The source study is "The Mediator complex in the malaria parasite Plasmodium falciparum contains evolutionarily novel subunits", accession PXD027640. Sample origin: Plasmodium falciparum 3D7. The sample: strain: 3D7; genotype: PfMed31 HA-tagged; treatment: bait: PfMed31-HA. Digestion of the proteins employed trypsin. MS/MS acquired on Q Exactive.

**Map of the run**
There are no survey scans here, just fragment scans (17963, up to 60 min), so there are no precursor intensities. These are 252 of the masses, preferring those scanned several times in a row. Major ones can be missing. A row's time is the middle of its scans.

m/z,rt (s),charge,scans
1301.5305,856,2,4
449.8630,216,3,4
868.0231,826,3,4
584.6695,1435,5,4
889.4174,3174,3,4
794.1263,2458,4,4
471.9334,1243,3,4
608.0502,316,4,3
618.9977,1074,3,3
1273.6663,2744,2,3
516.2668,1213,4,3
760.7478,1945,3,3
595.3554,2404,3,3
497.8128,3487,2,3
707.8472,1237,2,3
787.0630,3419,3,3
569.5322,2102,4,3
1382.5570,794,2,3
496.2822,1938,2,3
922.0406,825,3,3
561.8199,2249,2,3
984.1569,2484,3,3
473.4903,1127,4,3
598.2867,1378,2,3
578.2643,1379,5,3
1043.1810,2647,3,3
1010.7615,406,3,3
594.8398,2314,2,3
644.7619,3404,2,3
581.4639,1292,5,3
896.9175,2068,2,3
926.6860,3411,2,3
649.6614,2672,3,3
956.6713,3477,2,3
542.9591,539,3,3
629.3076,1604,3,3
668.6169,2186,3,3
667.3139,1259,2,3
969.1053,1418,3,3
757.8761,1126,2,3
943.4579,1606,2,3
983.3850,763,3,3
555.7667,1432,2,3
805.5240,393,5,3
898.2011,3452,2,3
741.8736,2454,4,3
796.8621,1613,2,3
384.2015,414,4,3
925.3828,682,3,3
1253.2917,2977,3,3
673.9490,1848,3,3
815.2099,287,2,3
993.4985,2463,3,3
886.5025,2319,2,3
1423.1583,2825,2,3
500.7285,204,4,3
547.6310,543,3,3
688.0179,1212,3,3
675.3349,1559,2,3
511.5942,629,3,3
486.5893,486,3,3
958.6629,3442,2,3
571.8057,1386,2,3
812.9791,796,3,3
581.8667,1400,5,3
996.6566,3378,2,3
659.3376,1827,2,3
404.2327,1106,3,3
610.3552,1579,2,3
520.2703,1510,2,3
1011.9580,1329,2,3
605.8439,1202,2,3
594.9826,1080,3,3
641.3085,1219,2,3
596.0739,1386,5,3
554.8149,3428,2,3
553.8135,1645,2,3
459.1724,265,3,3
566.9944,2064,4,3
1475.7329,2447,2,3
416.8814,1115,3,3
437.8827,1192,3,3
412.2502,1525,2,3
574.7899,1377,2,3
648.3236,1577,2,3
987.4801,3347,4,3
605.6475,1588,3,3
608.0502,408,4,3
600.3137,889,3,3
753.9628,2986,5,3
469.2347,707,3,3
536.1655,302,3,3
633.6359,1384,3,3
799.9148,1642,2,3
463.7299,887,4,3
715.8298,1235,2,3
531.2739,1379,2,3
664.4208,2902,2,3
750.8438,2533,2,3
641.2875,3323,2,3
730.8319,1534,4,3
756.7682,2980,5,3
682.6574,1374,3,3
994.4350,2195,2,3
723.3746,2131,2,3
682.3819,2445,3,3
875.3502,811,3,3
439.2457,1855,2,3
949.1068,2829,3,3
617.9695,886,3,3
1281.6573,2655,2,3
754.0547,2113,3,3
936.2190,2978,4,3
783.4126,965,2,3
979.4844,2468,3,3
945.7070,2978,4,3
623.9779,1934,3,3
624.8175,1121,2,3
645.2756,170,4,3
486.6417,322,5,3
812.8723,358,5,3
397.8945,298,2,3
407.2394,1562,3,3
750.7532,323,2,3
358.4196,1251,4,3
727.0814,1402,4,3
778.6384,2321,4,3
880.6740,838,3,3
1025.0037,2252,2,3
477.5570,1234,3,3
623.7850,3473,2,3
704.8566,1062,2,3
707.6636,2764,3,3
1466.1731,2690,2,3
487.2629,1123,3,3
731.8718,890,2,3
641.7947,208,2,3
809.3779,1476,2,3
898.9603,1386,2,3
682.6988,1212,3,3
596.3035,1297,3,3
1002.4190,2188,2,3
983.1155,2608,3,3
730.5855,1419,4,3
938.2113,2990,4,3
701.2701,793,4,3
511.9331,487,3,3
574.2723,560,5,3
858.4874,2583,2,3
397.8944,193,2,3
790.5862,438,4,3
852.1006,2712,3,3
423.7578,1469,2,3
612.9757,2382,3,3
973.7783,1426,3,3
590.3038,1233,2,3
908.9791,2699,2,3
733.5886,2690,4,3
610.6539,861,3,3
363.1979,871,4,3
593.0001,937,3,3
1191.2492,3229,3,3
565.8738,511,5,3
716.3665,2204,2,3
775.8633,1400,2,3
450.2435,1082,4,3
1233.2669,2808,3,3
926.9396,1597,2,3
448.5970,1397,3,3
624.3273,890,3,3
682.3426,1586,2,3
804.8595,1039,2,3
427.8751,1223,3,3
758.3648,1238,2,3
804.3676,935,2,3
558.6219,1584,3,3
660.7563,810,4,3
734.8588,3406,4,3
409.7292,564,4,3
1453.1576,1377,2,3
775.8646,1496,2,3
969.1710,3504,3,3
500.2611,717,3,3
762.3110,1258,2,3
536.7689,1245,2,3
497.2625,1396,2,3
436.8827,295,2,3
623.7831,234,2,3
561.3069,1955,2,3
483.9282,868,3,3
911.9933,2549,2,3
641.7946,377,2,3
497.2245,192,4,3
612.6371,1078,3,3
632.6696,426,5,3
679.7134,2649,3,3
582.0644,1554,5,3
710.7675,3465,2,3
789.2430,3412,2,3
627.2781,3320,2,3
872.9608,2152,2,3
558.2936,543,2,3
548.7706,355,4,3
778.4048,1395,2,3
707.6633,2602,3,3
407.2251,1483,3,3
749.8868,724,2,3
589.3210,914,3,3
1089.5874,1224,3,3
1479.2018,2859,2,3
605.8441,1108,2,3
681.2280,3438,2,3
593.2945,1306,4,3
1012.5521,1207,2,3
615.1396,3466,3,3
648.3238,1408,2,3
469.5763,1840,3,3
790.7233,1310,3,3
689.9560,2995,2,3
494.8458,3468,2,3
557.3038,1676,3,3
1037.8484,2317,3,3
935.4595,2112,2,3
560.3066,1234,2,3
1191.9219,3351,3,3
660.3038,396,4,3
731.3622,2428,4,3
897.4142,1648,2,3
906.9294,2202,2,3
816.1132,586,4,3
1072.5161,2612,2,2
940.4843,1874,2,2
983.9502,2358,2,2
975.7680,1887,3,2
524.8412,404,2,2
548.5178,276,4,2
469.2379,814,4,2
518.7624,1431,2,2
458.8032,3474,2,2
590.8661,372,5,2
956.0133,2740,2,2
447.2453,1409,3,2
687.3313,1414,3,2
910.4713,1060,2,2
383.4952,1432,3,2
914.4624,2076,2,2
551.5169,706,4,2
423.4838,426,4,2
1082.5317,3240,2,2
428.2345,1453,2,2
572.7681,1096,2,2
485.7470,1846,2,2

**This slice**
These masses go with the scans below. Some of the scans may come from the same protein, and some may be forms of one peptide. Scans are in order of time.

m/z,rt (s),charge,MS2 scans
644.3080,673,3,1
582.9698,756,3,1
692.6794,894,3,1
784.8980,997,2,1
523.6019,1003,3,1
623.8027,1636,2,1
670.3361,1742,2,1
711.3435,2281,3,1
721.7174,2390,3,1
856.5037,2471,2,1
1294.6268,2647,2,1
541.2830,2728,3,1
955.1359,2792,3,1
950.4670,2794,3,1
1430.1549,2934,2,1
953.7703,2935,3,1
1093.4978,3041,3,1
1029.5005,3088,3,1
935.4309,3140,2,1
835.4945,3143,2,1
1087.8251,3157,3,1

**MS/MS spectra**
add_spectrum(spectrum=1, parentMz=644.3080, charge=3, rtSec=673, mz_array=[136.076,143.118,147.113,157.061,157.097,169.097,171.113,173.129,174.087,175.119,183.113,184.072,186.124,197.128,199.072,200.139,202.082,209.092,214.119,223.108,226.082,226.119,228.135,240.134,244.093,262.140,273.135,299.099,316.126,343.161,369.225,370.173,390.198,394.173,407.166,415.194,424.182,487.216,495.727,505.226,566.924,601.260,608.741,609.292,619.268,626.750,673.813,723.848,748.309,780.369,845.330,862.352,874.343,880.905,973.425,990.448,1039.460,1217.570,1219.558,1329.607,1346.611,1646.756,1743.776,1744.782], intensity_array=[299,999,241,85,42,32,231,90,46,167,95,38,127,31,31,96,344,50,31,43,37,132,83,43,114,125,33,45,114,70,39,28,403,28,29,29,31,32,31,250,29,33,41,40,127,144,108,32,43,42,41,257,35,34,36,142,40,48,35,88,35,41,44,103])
Best hit: GLNSNVENIKNENN(deam)GADK
Assignment confidence: 98%
Alternatives: nothing close
Protein: Eukaryotic translation initiation factor 2-alpha kinase PK4 (PK4, C6KTB8)
Fragment matches: 147.113 (y1) | 262.140 (y2) | 390.198 (y4) | 505.226 (y5) | 619.268 (y6) | 748.309 (y7) | 862.352 (y8) | 990.448 (y9) | 495.727 (y9^2+) | 1217.570 (y11) | 609.292 (y11^2+) | 1346.611 (y12) | 673.813 (y12^2+) | 780.369 (y14^2+) | 1646.756 (y15) | 880.905 (y16^2+) | 171.113 (b2) | 487.216 (y5-H2O) | 601.260 (y6-H2O) | 845.330 (y8-NH3) | 973.425 (y9-NH3) | 1743.776 (y16-NH3) | 143.118 (a2) | 174.087 (int. NS-CO) | 184.072 (int. NS-H2O) | 186.124 (int. NV-CO) | 200.139 (int. LN-CO) | 202.082 (int. NS) | 214.119 (int. NV) | 226.082 (int. EN-H2O) | 228.135 (int. LN) | 244.093 (int. EN) | 316.126 (int. NSN) | 343.161 (int. NVE) | 415.194 (int. NSNV)

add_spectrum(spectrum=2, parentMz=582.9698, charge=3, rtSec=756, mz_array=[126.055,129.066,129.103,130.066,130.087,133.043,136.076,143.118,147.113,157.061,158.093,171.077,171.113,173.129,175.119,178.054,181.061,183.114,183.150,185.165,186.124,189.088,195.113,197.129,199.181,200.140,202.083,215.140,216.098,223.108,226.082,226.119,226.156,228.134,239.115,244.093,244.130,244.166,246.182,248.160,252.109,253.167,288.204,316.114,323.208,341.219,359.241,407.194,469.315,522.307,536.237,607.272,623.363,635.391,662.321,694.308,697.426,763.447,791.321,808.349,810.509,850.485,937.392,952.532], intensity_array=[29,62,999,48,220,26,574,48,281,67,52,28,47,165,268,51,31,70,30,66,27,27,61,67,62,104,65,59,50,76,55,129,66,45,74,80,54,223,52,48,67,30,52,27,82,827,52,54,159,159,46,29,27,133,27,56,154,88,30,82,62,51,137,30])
Best hit: KYDEASNELLDKPPK
Assignment confidence: 98%
Alternatives: nothing close
Protein: Eukaryotic translation initiation factor 2-alpha kinase PK4 (PK4, C6KTB8)
Fragment matches: 147.113 (y1) | 244.166 (y2) | 341.219 (y3) | 171.113 (y3^2+) | 469.315 (y4) | 697.426 (y6) | 810.509 (y7) | 407.194 (b3) | 536.237 (b4) | 607.272 (b5) | 694.308 (b6) | 808.349 (b7) | 937.392 (b8) | 129.103 (y1-H2O) | 130.087 (y1-NH3) | 226.156 (y2-H2O) | 323.208 (y3-H2O) | 791.321 (b7-NH3) | 195.113 (int. PP) | 202.083 (int. SN) | 216.098 (int. NE-CO) | 226.082 (int. NE-H2O) | 244.093 (int. NE) | 244.130 (int. DK) | 316.114 (int. DEA) | 136.076 (imm. Y)

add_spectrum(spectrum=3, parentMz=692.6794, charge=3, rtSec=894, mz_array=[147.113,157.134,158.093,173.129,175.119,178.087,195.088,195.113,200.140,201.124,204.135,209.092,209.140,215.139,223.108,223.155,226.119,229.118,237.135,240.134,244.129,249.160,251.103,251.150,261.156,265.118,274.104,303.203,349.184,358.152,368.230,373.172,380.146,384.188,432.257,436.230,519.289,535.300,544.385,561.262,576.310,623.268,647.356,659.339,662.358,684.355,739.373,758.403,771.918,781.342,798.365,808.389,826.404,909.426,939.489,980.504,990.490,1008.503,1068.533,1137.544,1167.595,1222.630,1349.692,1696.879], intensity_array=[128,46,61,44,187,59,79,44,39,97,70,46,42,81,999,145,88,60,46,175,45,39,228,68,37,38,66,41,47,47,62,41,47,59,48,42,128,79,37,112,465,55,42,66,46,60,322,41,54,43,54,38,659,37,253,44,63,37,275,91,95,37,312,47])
Best hit: SYEKDGTKVEISYGSGTVR
Assignment confidence: 99%
Alternatives: nothing close
Protein: Plasmepsin IV (PMIV, Q8IM16)
Fragment matches: 175.119 (y1) | 432.257 (y4) | 519.289 (y5) | 576.310 (y6) | 739.373 (y7) | 826.404 (y8) | 939.489 (y9) | 1068.533 (y10) | 1167.595 (y11) | 1696.879 (y16) | 251.103 (b2) | 380.146 (b3) | 623.268 (b5) | 781.342 (b7) | 909.426 (b8) | 1008.503 (b9) | 1137.544 (b10) | 158.093 (y1-NH3) | 808.389 (y8-H2O) | 990.490 (b9-H2O) | 223.108 (a2) | 980.504 (a9) | 173.129 (int. IS-CO) | 201.124 (int. IS) | 229.118 (int. VE) | 244.129 (int. KD) | 274.104 (int. DGT) | 373.172 (int. EKD)

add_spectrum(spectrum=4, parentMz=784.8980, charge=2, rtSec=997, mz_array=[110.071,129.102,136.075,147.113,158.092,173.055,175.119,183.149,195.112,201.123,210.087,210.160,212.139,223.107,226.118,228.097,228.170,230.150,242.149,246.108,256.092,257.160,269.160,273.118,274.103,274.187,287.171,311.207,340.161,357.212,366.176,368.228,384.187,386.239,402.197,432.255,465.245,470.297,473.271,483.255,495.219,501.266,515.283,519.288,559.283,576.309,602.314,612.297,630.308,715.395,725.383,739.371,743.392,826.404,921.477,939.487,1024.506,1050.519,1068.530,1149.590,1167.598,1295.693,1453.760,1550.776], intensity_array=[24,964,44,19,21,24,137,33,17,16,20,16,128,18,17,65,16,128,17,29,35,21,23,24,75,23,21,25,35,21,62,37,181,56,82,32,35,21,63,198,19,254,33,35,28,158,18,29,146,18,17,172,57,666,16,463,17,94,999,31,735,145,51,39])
Compared with scan 3, the neutral mass is about 507.23 Da lighter. The peaks in common include that scan's y4, y5, y6, y7, y8, y9, y10 and y11. Moved by the same mass: that scan's b7 to 274.103 (b3 here), b8 to 402.197 (b4 here), b9 to 501.266 (b5 here), b10 to 630.308 (b6 here).
Best hit: DGTKVEISYGSGTVR
Assignment confidence: 99%
Alternatives: nothing close
Protein: Plasmepsin IV (PMIV, Q8IM16)
Fragment matches: 175.119 (y1) | 274.187 (y2) | 432.255 (y4) | 519.288 (y5) | 576.309 (y6) | 739.371 (y7) | 826.404 (y8) | 939.487 (y9) | 1068.530 (y10) | 1167.598 (y11) | 1295.693 (y12) | 1453.760 (y14) | 173.055 (b2) | 274.103 (b3) | 402.197 (b4) | 501.266 (b5) | 630.308 (b6) | 743.392 (b7) | 158.092 (y1-NH3) | 257.160 (y2-NH3) | 559.283 (y6-NH3) | 921.477 (y9-H2O) | 1149.590 (y11-H2O) | 256.092 (b3-H2O) | 384.187 (b4-H2O) | 483.255 (b5-H2O) | 612.297 (b6-H2O) | 725.383 (b7-H2O) | 246.108 (a3) | 473.271 (a5) | 602.314 (a6) | 715.395 (a7) | 201.123 (int. IS) | 212.139 (int. TK-H2O) | 228.170 (int. KV) | 230.150 (int. TK) | 269.160 (int. GTK-H2O) | 287.171 (int. GTK) | 357.212 (int. KVE) | 386.239 (int. GTKV) | 470.297 (int. KVEI) | 136.075 (imm. Y)

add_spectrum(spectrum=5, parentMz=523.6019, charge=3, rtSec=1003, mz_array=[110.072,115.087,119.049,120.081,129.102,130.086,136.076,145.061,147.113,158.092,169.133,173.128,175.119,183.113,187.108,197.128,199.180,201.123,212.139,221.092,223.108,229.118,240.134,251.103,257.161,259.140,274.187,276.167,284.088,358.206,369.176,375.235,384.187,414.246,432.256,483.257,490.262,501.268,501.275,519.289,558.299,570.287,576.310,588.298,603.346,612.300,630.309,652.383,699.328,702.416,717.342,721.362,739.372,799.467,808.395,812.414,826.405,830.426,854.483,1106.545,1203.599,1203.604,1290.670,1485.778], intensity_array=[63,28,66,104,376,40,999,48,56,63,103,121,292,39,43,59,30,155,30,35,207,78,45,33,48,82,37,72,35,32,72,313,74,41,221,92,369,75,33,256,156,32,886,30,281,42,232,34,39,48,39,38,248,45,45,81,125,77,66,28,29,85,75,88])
Same neutral mass as scan 4, at another charge and at about the same time. The peaks in common include scan 4's b6, y1, y2, y4, y5, y6, y7 and y8.
Best hit: DGTKVEISYGSGTVR
Assignment confidence: 99%
Alternatives: nothing close
Protein: Plasmepsin IV (PMIV, Q8IM16)
Fragment matches: 175.119 (y1) | 274.187 (y2) | 375.235 (y3) | 432.256 (y4) | 519.289 (y5) | 576.310 (y6) | 739.372 (y7) | 826.405 (y8) | 501.268 (b5) | 630.309 (b6) | 830.426 (b8) | 158.092 (y1-NH3) | 257.161 (y2-NH3) | 358.206 (y3-NH3) | 414.246 (y4-H2O) | 501.275 (y5-H2O) | 558.299 (y6-H2O) | 721.362 (y7-H2O) | 808.395 (y8-H2O) | 384.187 (b4-H2O) | 483.257 (b5-H2O) | 612.300 (b6-H2O) | 812.414 (b8-H2O) | 145.061 (a2) | 173.128 (int. IS-CO) | 183.113 (int. IS-H2O) | 201.123 (int. IS) | 221.092 (int. YG) | 223.108 (int. SY-CO) | 229.118 (int. VE) | 251.103 (int. SY) | 136.076 (imm. Y)

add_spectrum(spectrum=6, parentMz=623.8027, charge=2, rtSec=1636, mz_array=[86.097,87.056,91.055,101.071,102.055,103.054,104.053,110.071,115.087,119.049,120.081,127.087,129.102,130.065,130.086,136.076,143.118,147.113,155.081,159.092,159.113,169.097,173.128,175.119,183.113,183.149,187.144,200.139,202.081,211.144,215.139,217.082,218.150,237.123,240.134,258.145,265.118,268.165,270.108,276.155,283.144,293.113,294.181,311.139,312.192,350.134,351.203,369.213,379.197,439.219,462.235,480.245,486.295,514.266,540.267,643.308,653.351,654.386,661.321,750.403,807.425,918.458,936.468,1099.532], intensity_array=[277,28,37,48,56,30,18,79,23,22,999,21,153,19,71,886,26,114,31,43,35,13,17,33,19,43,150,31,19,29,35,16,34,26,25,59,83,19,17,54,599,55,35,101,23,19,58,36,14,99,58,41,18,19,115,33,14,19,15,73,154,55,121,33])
Best hit: FYEGPLTYEK
Assignment confidence: 99%
Alternatives: nothing close
Protein: Plasmepsin IV (PMIV, Q8IM16) (or a close relative)
Fragment matches: 147.113 (y1) | 276.155 (y2) | 439.219 (y3) | 540.267 (y4) | 653.351 (y5) | 750.403 (y6) | 807.425 (y7) | 936.468 (y8) | 1099.532 (y9) | 311.139 (b2) | 129.102 (y1-H2O) | 130.086 (y1-NH3) | 258.145 (y2-H2O) | 918.458 (y8-H2O) | 283.144 (a2) | 127.087 (int. GP-CO) | 155.081 (int. GP) | 183.149 (int. PL-CO) | 187.144 (int. LT-CO) | 211.144 (int. PL) | 215.139 (int. LT) | 237.123 (int. TY-CO) | 265.118 (int. TY) | 268.165 (int. GPL) | 293.113 (int. YE) | 294.181 (int. PLT-H2O) | 312.192 (int. PLT) | 350.134 (int. YEG) | 369.213 (int. GPLT) | 86.097 (imm. L/I) | 102.055 (imm. E) | 120.081 (imm. F) | 136.076 (imm. Y)

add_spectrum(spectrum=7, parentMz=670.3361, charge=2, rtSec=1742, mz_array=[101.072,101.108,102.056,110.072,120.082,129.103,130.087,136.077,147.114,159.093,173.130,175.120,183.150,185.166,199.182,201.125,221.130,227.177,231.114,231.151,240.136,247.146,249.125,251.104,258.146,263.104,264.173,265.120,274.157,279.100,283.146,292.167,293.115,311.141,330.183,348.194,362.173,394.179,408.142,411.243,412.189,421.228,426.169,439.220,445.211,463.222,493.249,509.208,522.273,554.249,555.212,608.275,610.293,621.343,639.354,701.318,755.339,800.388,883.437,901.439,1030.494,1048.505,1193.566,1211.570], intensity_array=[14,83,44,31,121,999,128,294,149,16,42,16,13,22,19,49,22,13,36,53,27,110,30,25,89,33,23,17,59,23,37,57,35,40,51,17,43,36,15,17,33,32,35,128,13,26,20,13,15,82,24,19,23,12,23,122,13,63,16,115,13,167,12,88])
Best hit: KYFTVFDYEK
Assignment confidence: 90%
Alternatives: nothing close
Protein: Plasmepsin IV (PMIV, Q8IM16)
Fragment matches: 147.114 (y1) | 439.220 (y3) | 554.249 (y4) | 701.318 (y5) | 800.388 (y6) | 1048.505 (y8) | 1211.570 (y9) | 292.167 (b2) | 639.354 (b5) | 1193.566 (b9) | 129.103 (y1-H2O) | 130.087 (y1-NH3) | 258.146 (y2-H2O) | 1030.494 (y8-H2O) | 274.157 (b2-H2O) | 421.228 (b3-H2O) | 522.273 (b4-H2O) | 621.343 (b5-H2O) | 883.437 (b7-H2O) | 101.108 (a1) | 264.173 (a2) | 411.243 (a3) | 173.130 (int. TV-CO) | 201.125 (int. TV) | 221.130 (int. FT-CO) | 231.114 (int. FT-H2O) | 247.146 (int. VF) | 249.125 (int. FT) | 251.104 (int. DY-CO) | 263.104 (int. FD) | 265.120 (int. YE-CO) | 279.100 (int. DY) | 283.146 (int. YF-CO) | 293.115 (int. YE) | 311.141 (int. YF) | 330.183 (int. FTV-H2O) | 348.194 (int. FTV) | 362.173 (int. VFD) | 394.179 (int. YFT-H2O) | 408.142 (int. DYE) | 412.189 (int. YFT) | 426.169 (int. FDY) | 463.222 (int. TVFD) | 555.212 (int. FDYE) | 102.056 (imm. E) | 120.082 (imm. F) | 136.077 (imm. Y)

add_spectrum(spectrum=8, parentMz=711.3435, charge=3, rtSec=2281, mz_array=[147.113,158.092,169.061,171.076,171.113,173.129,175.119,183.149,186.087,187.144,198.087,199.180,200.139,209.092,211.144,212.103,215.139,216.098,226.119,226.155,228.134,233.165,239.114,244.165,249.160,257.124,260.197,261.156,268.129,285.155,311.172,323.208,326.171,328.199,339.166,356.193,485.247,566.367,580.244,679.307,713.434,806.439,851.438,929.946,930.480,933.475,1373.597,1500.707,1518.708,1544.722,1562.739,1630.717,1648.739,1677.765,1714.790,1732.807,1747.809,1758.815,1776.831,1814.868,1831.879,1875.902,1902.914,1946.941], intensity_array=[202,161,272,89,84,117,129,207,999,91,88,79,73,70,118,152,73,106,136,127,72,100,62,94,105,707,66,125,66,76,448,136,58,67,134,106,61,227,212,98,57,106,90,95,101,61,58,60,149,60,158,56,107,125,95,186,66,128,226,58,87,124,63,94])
Best hit: ANAVVDSGTSTITAPTSFLNK and a calcium ion in place of two protons (+37.947 Da), position not fixed by the fragments
Assignment confidence: 40%
Alternatives: none of these, 60%
Protein: Plasmepsin IV (PMIV, Q8IM16), if the peptide is right
Fragment matches: 147.113 (y1) | 261.156 (y2) | 806.439 (y7) | 1677.765 (y16) | 1776.831 (y17) | 1875.902 (y18) | 1946.941 (y19) | 186.087 (b2) | 257.124 (b3) | 356.193 (b4) | 929.946 (y18-NH3^2+) | 169.061 (b2-NH3) | 239.114 (b3-H2O) | 339.166 (b4-NH3) | 158.092 (a2) | 328.199 (a4) | 171.113 (int. AV) | 187.144 (int. TI-CO) | 200.139 (int. LN-CO) | 215.139 (int. TI) | 228.134 (int. LN) | 285.155 (int. NAV)

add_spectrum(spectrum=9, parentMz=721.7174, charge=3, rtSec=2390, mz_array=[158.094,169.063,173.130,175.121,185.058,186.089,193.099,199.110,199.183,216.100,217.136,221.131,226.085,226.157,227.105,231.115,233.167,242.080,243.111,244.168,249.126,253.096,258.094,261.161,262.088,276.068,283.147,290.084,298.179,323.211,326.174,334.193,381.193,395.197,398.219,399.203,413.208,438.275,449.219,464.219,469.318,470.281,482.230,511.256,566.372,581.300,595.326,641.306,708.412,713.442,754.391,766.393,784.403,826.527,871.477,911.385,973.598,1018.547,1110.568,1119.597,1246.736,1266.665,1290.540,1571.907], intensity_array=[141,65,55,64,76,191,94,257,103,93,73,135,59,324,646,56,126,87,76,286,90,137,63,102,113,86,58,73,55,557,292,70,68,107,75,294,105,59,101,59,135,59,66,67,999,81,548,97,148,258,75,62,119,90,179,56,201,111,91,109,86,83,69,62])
Best hit: QNKIDNALFTFYLPVHDK
Assignment confidence: 90%
Alternatives: nothing close
Protein: Plasmepsin IV (PMIV, Q8IM16)
Fragment matches: 399.203 (y3) | 595.326 (y5) | 708.412 (y6) | 871.477 (y7) | 1018.547 (y8) | 1119.597 (y9) | 1266.665 (y10) | 243.111 (b2) | 784.403 (b7) | 381.193 (y3-H2O) | 226.085 (b2-NH3) | 766.393 (b7-H2O) | 334.193 (int. PVH) | 449.219 (int. PVHD)

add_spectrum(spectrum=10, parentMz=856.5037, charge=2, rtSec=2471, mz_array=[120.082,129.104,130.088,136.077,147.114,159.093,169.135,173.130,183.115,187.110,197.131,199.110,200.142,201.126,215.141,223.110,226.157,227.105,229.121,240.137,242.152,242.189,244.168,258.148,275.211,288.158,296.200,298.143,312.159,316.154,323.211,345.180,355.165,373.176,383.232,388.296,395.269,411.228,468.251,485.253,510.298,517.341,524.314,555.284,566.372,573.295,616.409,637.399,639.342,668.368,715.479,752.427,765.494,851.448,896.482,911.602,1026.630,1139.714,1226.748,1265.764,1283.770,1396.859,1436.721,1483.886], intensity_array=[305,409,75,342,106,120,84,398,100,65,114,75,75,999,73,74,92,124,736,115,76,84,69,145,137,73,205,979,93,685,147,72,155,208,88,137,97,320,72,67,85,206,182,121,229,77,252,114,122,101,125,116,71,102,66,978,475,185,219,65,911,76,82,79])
Best hit: DLSIGSIDPVVVELKK
Assignment confidence: 90%
Alternatives: nothing close
Protein: Plasmepsin IV (PMIV, Q8IM16)
Fragment matches: 147.114 (y1) | 275.211 (y2) | 388.296 (y3) | 517.341 (y4) | 616.409 (y5) | 715.479 (y6) | 911.602 (y8) | 1026.630 (y9) | 1139.714 (y10) | 1226.748 (y11) | 1283.770 (y12) | 1396.859 (y13) | 1483.886 (y14) | 229.121 (b2) | 316.154 (b3) | 573.295 (b6) | 129.104 (y1-H2O) | 130.088 (y1-NH3) | 1265.764 (y12-H2O) | 298.143 (b3-H2O) | 411.228 (b4-H2O) | 468.251 (b5-H2O) | 555.284 (b6-H2O) | 668.368 (b7-H2O) | 201.126 (a2) | 288.158 (a3) | 169.135 (int. PV-CO) | 197.131 (int. PV) | 240.137 (int. SIG-H2O) | 242.189 (int. LK) | 258.148 (int. SIG) | 296.200 (int. PVV) | 312.159 (int. DPV) | 345.180 (int. SIGS) | 373.176 (int. GSID) | 395.269 (int. PVVV) | 524.314 (int. PVVVE) | 637.399 (int. PVVVEL)

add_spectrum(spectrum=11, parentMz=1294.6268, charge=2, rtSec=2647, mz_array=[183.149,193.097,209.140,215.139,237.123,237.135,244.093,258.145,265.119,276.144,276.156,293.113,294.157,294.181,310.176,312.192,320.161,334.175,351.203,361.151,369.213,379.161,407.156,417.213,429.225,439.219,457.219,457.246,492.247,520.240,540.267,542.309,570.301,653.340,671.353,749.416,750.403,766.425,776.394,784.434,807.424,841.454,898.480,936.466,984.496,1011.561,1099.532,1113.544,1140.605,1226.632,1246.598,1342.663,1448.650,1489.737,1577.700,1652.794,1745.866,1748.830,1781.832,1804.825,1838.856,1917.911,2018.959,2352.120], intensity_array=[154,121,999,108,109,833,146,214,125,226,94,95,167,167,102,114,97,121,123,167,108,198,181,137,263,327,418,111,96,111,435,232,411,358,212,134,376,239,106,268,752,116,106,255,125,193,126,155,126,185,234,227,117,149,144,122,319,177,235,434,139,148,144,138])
Against scan 6, this peptide measures about 1341.65 Da heavier. Shared peaks include scan 6's y2, y3, y4, y6, y7, y8 and y9. Shifted by that mass: that scan's b2 to 1652.794 (b15 here).
Best hit: HVGYLTIGGIESDFYEGPLTYEK
Assignment confidence: 99%
Alternatives: nothing close
Protein: Plasmepsin IV (PMIV, Q8IM16)
Fragment matches: 276.156 (y2) | 439.219 (y3) | 540.267 (y4) | 750.403 (y6) | 807.424 (y7) | 936.466 (y8) | 1099.532 (y9) | 1246.598 (y10) | 1448.650 (y12) | 1577.700 (y13) | 1804.825 (y16) | 1917.911 (y17) | 2018.959 (y18) | 2352.120 (y21) | 237.135 (b2) | 294.157 (b3) | 457.219 (b4) | 570.301 (b5) | 671.353 (b6) | 784.434 (b7) | 841.454 (b8) | 898.480 (b9) | 1011.561 (b10) | 1140.605 (b11) | 1342.663 (b13) | 1489.737 (b14) | 1652.794 (b15) | 1781.832 (b16) | 1838.856 (b17) | 258.145 (y2-H2O) | 276.144 (b3-H2O) | 766.425 (b7-H2O) | 209.140 (a2) | 429.225 (a4) | 542.309 (a5) | 215.139 (int. LT) | 237.123 (int. TY-CO) | 265.119 (int. TY) | 293.113 (int. YE) | 294.181 (int. PLT-H2O) | 312.192 (int. PLT) | 320.161 (int. VGY) | 334.175 (int. GYL) | 369.213 (int. GPLT)

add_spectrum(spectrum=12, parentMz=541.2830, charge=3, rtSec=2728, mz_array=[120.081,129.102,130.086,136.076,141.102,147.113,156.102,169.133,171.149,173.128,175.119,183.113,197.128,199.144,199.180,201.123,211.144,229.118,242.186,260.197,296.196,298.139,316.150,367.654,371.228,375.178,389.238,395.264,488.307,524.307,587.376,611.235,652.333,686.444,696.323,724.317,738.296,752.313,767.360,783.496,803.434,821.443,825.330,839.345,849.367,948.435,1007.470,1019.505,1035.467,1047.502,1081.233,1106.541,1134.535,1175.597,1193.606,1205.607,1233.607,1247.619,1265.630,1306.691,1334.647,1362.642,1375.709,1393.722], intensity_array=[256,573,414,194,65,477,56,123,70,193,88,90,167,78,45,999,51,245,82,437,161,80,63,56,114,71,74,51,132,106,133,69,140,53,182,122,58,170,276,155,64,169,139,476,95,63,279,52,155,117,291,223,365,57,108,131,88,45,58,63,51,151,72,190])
Best hit: no confident match

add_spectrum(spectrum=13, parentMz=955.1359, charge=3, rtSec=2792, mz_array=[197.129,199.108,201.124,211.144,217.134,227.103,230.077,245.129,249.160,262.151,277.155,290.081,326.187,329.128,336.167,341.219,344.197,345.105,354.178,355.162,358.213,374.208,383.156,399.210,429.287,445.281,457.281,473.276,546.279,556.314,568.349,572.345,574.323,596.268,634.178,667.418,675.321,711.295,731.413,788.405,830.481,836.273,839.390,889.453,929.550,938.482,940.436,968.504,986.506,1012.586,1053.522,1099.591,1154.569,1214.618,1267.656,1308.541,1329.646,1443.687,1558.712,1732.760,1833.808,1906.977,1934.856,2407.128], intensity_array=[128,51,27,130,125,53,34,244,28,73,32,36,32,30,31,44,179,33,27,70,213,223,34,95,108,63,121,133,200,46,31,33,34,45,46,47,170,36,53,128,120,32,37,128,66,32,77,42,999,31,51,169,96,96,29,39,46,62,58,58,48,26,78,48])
Best hit: VPFLPLYVTTC(pam)DNDDLPTLEFHSR
Assignment confidence: 90%
Alternatives: nothing close
Protein: Plasmepsin IV (PMIV, Q8IM16)
Fragment matches: 262.151 (y2) | 399.210 (y3) | 546.279 (y4) | 675.321 (y5) | 788.405 (y6) | 889.453 (y7) | 986.506 (y8) | 1099.591 (y9) | 1214.618 (y10) | 1329.646 (y11) | 1443.687 (y12) | 1558.712 (y13) | 1732.760 (y14) | 1833.808 (y15) | 1934.856 (y16) | 2407.128 (y20) | 197.129 (b2) | 344.197 (b3) | 457.281 (b4) | 667.418 (b6) | 830.481 (b7) | 929.550 (b8) | 968.504 (y8-H2O) | 326.187 (b3-H2O) | 1012.586 (b9-H2O) | 429.287 (a4) | 199.108 (int. PT) | 201.124 (int. VT) | 211.144 (int. LP) | 217.134 (int. PF-CO) | 230.077 (int. DN) | 245.129 (int. PF) | 249.160 (int. LY-CO) | 277.155 (int. LY) | 290.081 (int. C(pam)D) | 345.105 (int. DND) | 358.213 (int. PFL) | 374.208 (int. PLY) | 473.276 (int. PLYV) | 568.349 (int. PFLPL) | 574.323 (int. PLYVT) | 731.413 (int. PFLPLY)

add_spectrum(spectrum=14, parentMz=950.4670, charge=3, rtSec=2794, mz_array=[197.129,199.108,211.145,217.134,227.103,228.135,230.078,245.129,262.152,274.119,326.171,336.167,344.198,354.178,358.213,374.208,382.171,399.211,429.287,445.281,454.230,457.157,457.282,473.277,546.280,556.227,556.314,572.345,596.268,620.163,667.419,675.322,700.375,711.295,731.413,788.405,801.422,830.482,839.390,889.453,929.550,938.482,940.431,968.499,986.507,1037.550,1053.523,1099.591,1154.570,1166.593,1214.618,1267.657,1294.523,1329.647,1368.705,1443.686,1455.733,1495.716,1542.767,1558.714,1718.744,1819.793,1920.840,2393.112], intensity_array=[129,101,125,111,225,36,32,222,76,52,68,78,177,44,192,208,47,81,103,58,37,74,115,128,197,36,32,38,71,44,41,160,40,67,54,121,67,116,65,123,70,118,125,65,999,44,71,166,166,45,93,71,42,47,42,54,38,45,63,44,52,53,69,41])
Against scan 13, the neutral mass is about 14.01 Da lighter. Recurring here: scan 13's y6, y7, y8, y9, y10, y11, y12 and y13. Shifted by that mass: scan 13's y14 to 1718.744, y15 to 1819.793, y16 to 1920.840, y20 to 2393.112.
Best hit: VPFLPLYVTTC(cam)DNDDLPTLEFHSR
Assignment confidence: 99%
Alternatives: nothing close
Protein: Plasmepsin IV (PMIV, Q8IM16)
Fragment matches: 262.152 (y2) | 399.211 (y3) | 546.280 (y4) | 675.322 (y5) | 788.405 (y6) | 889.453 (y7) | 986.507 (y8) | 1099.591 (y9) | 1214.618 (y10) | 1329.647 (y11) | 1443.686 (y12) | 1558.714 (y13) | 1718.744 (y14) | 1819.793 (y15) | 1920.840 (y16) | 2393.112 (y20) | 197.129 (b2) | 344.198 (b3) | 457.282 (b4) | 667.419 (b6) | 830.482 (b7) | 929.550 (b8) | 968.499 (y8-H2O) | 429.287 (a4) | 199.108 (int. PT) | 211.145 (int. LP) | 217.134 (int. PF-CO) | 230.078 (int. DN) | 245.129 (int. PF) | 326.171 (int. DLP) | 358.213 (int. PFL) | 374.208 (int. PLY) | 473.277 (int. PLYV) | 731.413 (int. PFLPLY)
Likely co-fragmented peptide: DDPEVQFSWFVDDVEVHTAQTQPR (3+, m/z 949.11): 457.157 (b4) | 556.227 (b5) | 700.375 (y6) | 801.422 (y7) | 938.482 (y8) | 1037.550 (y9) | 1166.593 (y10) | 1495.716 (y13)

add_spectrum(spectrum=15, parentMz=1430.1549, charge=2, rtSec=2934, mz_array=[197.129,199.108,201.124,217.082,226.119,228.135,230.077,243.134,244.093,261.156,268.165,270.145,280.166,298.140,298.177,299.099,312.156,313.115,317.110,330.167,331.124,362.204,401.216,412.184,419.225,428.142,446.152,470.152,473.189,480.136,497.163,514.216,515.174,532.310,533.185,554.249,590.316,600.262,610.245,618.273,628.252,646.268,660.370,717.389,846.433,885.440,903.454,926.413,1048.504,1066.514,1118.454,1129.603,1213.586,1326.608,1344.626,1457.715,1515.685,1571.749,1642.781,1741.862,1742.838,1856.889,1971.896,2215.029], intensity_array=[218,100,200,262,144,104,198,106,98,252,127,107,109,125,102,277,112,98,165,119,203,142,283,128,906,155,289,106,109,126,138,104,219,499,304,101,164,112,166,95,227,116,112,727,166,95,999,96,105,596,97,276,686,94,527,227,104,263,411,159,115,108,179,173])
Best hit: SENDSIELDDVANLMFYGEGQIGTNK
Assignment confidence: 99%
Alternatives: nothing close
Protein: Plasmepsin IV (PMIV, Q8IM16)
Fragment matches: 261.156 (y2) | 362.204 (y3) | 419.225 (y4) | 532.310 (y5) | 660.370 (y6) | 717.389 (y7) | 846.433 (y8) | 903.454 (y9) | 1066.514 (y10) | 1213.586 (y11) | 1344.626 (y12) | 1457.715 (y13) | 1571.749 (y14) | 1642.781 (y15) | 1741.862 (y16) | 1856.889 (y17) | 217.082 (b2) | 331.124 (b3) | 446.152 (b4) | 533.185 (b5) | 646.268 (b6) | 1118.454 (b10) | 1515.685 (b14) | 401.216 (y4-H2O) | 885.440 (y9-H2O) | 1048.504 (y10-H2O) | 1326.608 (y12-H2O) | 313.115 (b3-H2O) | 428.142 (b4-H2O) | 515.174 (b5-H2O) | 628.252 (b6-H2O) | 618.273 (a6) | 201.124 (int. SI) | 228.135 (int. NL) | 230.077 (int. ND) | 243.134 (int. IE) | 244.093 (int. EN) | 299.099 (int. NDS-H2O) | 312.156 (int. SIE-H2O) | 317.110 (int. NDS) | 330.167 (int. SIE) | 473.189 (int. ELDD)

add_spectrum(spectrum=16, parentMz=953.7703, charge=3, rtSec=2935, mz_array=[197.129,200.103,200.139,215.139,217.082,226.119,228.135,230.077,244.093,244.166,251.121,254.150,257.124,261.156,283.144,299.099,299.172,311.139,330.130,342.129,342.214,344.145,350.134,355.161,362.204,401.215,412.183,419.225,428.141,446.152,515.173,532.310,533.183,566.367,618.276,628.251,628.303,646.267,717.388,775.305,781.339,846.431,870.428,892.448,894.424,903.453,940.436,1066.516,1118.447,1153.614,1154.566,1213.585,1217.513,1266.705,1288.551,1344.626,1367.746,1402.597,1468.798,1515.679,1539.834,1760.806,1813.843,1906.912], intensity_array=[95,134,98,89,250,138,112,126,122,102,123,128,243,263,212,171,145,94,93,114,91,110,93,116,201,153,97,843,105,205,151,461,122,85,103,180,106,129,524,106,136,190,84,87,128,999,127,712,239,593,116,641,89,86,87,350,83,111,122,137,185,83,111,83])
The same neutral mass as scan 15, at another charge and at about the same time. The peaks in common include that scan's y4, y5, y7, y8, y9, y10, y11 and y12.
Best hit: SENDSIELDDVANLMFYGEGQIGTNK
Assignment confidence: 99%
Alternatives: nothing close
Protein: Plasmepsin IV (PMIV, Q8IM16)
Fragment matches: 261.156 (y2) | 362.204 (y3) | 419.225 (y4) | 532.310 (y5) | 717.388 (y7) | 846.431 (y8) | 903.453 (y9) | 1066.516 (y10) | 1213.585 (y11) | 1344.626 (y12) | 217.082 (b2) | 446.152 (b4) | 533.183 (b5) | 646.267 (b6) | 775.305 (b7) | 1118.447 (b10) | 1217.513 (b11) | 1288.551 (b12) | 1402.597 (b13) | 1515.679 (b14) | 401.215 (y4-H2O) | 428.141 (b4-H2O) | 515.173 (b5-H2O) | 628.251 (b6-H2O) | 618.276 (a6) | 200.139 (int. NL-CO) | 228.135 (int. NL) | 230.077 (int. ND) | 244.093 (int. EN) | 283.144 (int. FY-CO) | 299.172 (int. ANL) | 311.139 (int. FY) | 330.130 (int. DDV) | 344.145 (int. LDD) | 350.134 (int. YGE)

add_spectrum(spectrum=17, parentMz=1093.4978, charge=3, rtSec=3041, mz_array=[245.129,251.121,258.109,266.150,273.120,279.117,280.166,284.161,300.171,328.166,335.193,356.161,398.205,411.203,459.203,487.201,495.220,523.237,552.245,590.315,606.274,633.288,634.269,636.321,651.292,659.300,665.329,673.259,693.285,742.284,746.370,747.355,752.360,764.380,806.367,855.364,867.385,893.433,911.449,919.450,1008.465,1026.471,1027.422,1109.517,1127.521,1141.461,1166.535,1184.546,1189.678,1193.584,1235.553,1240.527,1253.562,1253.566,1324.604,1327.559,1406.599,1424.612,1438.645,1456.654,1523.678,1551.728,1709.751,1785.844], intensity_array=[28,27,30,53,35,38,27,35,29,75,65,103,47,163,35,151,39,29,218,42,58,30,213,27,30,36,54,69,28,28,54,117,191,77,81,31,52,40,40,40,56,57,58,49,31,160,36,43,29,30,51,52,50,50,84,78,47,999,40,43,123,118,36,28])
Best hit: QPFMFIFDTGSANLWVPSVNC(cam)DSIGC(cam)STK
Assignment confidence: 99%
Alternatives: nothing close
Protein: Plasmepsin IV (PMIV, Q8IM16)
Fragment matches: 335.193 (y3) | 495.220 (y4) | 552.245 (y5) | 665.329 (y6) | 752.360 (y7) | 867.385 (y8) | 1027.422 (y9) | 1141.461 (y10) | 1240.527 (y11) | 1327.559 (y12) | 1424.612 (y13) | 1523.678 (y14) | 1709.751 (y15) | 651.292 (b5) | 764.380 (b6) | 911.449 (b7) | 1026.471 (b8) | 1127.521 (b9) | 1184.546 (b10) | 1456.654 (b13) | 1406.599 (y13-H2O) | 356.161 (b3-NH3) | 487.201 (b4-NH3) | 633.288 (b5-H2O) | 634.269 (b5-NH3) | 746.370 (b6-H2O) | 747.355 (b6-NH3) | 893.433 (b7-H2O) | 1008.465 (b8-H2O) | 1109.517 (b9-H2O) | 1166.535 (b10-H2O) | 1253.566 (b11-H2O) | 1324.604 (b12-H2O) | 1438.645 (b13-H2O) | 1551.728 (b14-H2O) | 245.129 (int. PF) | 251.121 (int. FM-CO) | 266.150 (int. VPS-H2O) | 273.120 (int. SAN) | 279.117 (int. FM) | 284.161 (int. VPS) | 300.171 (int. LW) | 398.205 (int. PSVN) | 523.237 (int. PFMF) | 636.321 (int. PFMFI) | 673.259 (int. PSVNC(cam)D)

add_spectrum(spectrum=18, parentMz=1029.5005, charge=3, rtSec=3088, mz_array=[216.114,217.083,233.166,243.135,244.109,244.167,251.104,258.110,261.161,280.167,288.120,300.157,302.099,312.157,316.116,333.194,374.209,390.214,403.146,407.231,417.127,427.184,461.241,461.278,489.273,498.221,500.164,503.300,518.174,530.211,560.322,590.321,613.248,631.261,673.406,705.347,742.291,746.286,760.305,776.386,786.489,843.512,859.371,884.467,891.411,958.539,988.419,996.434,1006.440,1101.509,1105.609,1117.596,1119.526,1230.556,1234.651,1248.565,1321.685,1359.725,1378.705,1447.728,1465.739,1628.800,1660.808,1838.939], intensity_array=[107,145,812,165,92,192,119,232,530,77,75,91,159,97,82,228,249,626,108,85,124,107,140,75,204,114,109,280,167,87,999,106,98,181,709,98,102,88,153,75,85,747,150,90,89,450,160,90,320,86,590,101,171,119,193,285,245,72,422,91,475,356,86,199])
Best hit: FIEVTDADDLEPIYSGSEFDGILGLGWK
Assignment confidence: 99%
Alternatives: nothing close
Protein: Plasmepsin IV (PMIV, Q8IM16)
Fragment matches: 333.194 (y2) | 390.214 (y3) | 503.300 (y4) | 560.322 (y5) | 673.406 (y6) | 786.489 (y7) | 843.512 (y8) | 958.539 (y9) | 1105.609 (y10) | 1234.651 (y11) | 1321.685 (y12) | 1378.705 (y13) | 1465.739 (y14) | 1628.800 (y15) | 1838.939 (y17) | 261.161 (b2) | 489.273 (b4) | 590.321 (b5) | 705.347 (b6) | 776.386 (b7) | 891.411 (b8) | 1006.440 (b9) | 1119.526 (b10) | 1248.565 (b11) | 1447.728 (y14-H2O) | 1101.509 (b10-H2O) | 1230.556 (b11-H2O) | 233.166 (a2) | 461.278 (a4) | 216.114 (int. GW-CO) | 217.083 (int. TD) | 243.135 (int. IE) | 244.109 (int. GW) | 251.104 (int. YS) | 288.120 (int. TDA) | 302.099 (int. DAD) | 374.209 (int. PIY) | 403.146 (int. TDAD) | 417.127 (int. DADD) | 461.241 (int. PIYS)

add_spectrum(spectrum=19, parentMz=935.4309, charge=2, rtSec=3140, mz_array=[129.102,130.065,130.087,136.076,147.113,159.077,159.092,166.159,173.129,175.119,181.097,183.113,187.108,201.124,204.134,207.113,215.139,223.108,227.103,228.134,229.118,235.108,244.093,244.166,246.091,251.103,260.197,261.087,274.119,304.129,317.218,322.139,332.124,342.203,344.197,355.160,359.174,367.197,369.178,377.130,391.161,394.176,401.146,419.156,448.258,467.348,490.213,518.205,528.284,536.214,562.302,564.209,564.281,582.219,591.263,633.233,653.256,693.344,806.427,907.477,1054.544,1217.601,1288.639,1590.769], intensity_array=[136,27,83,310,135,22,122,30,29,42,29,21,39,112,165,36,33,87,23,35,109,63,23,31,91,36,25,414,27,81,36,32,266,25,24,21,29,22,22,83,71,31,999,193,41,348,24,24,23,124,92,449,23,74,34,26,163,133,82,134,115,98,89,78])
Best hit: no reliable match

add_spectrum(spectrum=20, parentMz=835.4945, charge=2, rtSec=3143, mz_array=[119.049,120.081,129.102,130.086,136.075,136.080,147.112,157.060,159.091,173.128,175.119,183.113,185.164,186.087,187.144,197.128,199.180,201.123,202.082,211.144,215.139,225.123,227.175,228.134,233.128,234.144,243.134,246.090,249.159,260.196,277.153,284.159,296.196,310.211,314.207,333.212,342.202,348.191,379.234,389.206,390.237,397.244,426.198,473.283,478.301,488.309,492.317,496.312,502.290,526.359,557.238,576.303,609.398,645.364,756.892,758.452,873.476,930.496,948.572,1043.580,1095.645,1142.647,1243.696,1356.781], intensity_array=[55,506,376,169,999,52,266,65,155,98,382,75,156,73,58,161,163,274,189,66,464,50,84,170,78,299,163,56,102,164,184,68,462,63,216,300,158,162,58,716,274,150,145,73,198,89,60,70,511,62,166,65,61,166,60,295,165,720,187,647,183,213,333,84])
Best hit: ISILTVLGDIATALNR
Assignment confidence: 99%
Alternatives: nothing close
Protein: Importin subunit beta, putative (PF3D7_0815200, Q8IAY9)
Fragment matches: 175.119 (y1) | 473.283 (y4) | 645.364 (y6) | 758.452 (y7) | 873.476 (y8) | 930.496 (y9) | 1043.580 (y10) | 1142.647 (y11) | 1243.696 (y12) | 1356.781 (y13) | 201.123 (b2) | 314.207 (b3) | 183.113 (b2-H2O) | 296.196 (b3-H2O) | 609.398 (b6-H2O) | 173.128 (a2)

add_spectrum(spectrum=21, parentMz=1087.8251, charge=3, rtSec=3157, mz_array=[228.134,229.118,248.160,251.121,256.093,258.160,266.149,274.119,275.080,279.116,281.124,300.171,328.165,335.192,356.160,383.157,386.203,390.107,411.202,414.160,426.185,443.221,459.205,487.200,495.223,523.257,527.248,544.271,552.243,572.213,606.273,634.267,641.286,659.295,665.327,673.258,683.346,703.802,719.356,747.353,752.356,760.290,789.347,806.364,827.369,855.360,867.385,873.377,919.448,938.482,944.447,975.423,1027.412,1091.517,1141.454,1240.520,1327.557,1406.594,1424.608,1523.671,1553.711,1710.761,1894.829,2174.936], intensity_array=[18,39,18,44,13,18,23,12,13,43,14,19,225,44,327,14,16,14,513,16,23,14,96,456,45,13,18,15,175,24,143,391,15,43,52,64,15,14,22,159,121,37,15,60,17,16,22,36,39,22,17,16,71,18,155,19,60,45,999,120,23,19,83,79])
Relative to scan 17, this peptide measures about 17.02 Da lighter. Recurring here: scan 17's y7, y8, y9, y10, y11, y12, y13 and y14. Moved by the same mass: scan 17's b5 to 634.267, b6 to 747.353.
Best hit: (pyro)-QPFMFIFDTGSANLWVPSVNC(cam)DSIGC(cam)STK
Assignment confidence: 99%
Alternatives: nothing close
Protein: Plasmepsin IV (PMIV, Q8IM16)
Fragment matches: 248.160 (y2) | 335.192 (y3) | 495.223 (y4) | 552.243 (y5) | 665.327 (y6) | 752.356 (y7) | 867.385 (y8) | 1027.412 (y9) | 1141.454 (y10) | 1240.520 (y11) | 1327.557 (y12) | 1424.608 (y13) | 1523.671 (y14) | 356.160 (b3) | 487.200 (b4) | 634.267 (b5) | 747.353 (b6) | 1406.594 (y13-H2O) | 703.802 (y13-H2O^2+) | 328.165 (a3) | 459.205 (a4) | 606.273 (a5) | 719.356 (a6) | 228.134 (int. NL) | 251.121 (int. FM-CO) | 275.080 (int. NC(cam)) | 279.116 (int. FM) | 300.171 (int. LW) | 386.203 (int. SANL) | 390.107 (int. NC(cam)D) | 426.185 (int. FMF) | 523.257 (int. FIFD) | 673.258 (int. PSVNC(cam)D)

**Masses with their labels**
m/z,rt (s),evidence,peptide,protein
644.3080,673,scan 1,GLNSNVENIKNENN(deam)GADK,PK4
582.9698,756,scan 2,KYDEASNELLDKPPK,PK4
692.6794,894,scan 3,SYEKDGTKVEISYGSGTVR,PMIV
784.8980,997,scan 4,DGTKVEISYGSGTVR,PMIV
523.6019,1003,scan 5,DGTKVEISYGSGTVR,PMIV
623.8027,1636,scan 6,FYEGPLTYEK,PMIV (or a close relative)
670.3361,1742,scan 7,KYFTVFDYEK,PMIV
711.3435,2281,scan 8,ANAVVDSGTSTITAPTSFLNK with a calcium ion in place of two protons (+37.947 Da); the site is not settled (only a guess),"PMIV, if the peptide is right"
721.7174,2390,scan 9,QNKIDNALFTFYLPVHDK,PMIV
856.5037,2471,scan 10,DLSIGSIDPVVVELKK,PMIV
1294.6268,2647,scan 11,HVGYLTIGGIESDFYEGPLTYEK,PMIV
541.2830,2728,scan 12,unknown,-
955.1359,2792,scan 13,VPFLPLYVTTC(pam)DNDDLPTLEFHSR,PMIV
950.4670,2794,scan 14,VPFLPLYVTTC(cam)DNDDLPTLEFHSR,PMIV
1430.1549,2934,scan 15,SENDSIELDDVANLMFYGEGQIGTNK,PMIV
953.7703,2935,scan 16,SENDSIELDDVANLMFYGEGQIGTNK,PMIV
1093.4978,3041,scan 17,QPFMFIFDTGSANLWVPSVNC(cam)DSIGC(cam)STK,PMIV
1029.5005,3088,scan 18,FIEVTDADDLEPIYSGSEFDGILGLGWK,PMIV
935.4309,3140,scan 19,unknown,-
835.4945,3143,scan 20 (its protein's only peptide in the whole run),ISILTVLGDIATALNR,"Importin subunit beta, putative (Q8IAY9) (rests on one peptide)"
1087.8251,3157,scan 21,(pyro)-QPFMFIFDTGSANLWVPSVNC(cam)DSIGC(cam)STK,PMIV

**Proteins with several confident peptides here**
- Scans 1 and 2: 2 peptides of Eukaryotic translation initiation factor 2-alpha kinase PK4 (PK4, C6KTB8). These scans cover residues 869-883 and 3055-3072 of its 3072 residues.
- Scans 3, 4, 5, 6, 7, 9, 10, 11, 13, 14, 15, 16, 17, 18 and 21: 11 peptides of Plasmepsin IV (PMIV, Q8IM16). These scans cover residues 122-176, 186-204, 223-307, 360-383 and 429-438 of its 449 residues. 1 of the peptides could also come from a close relative. Scan 8 may belong here too.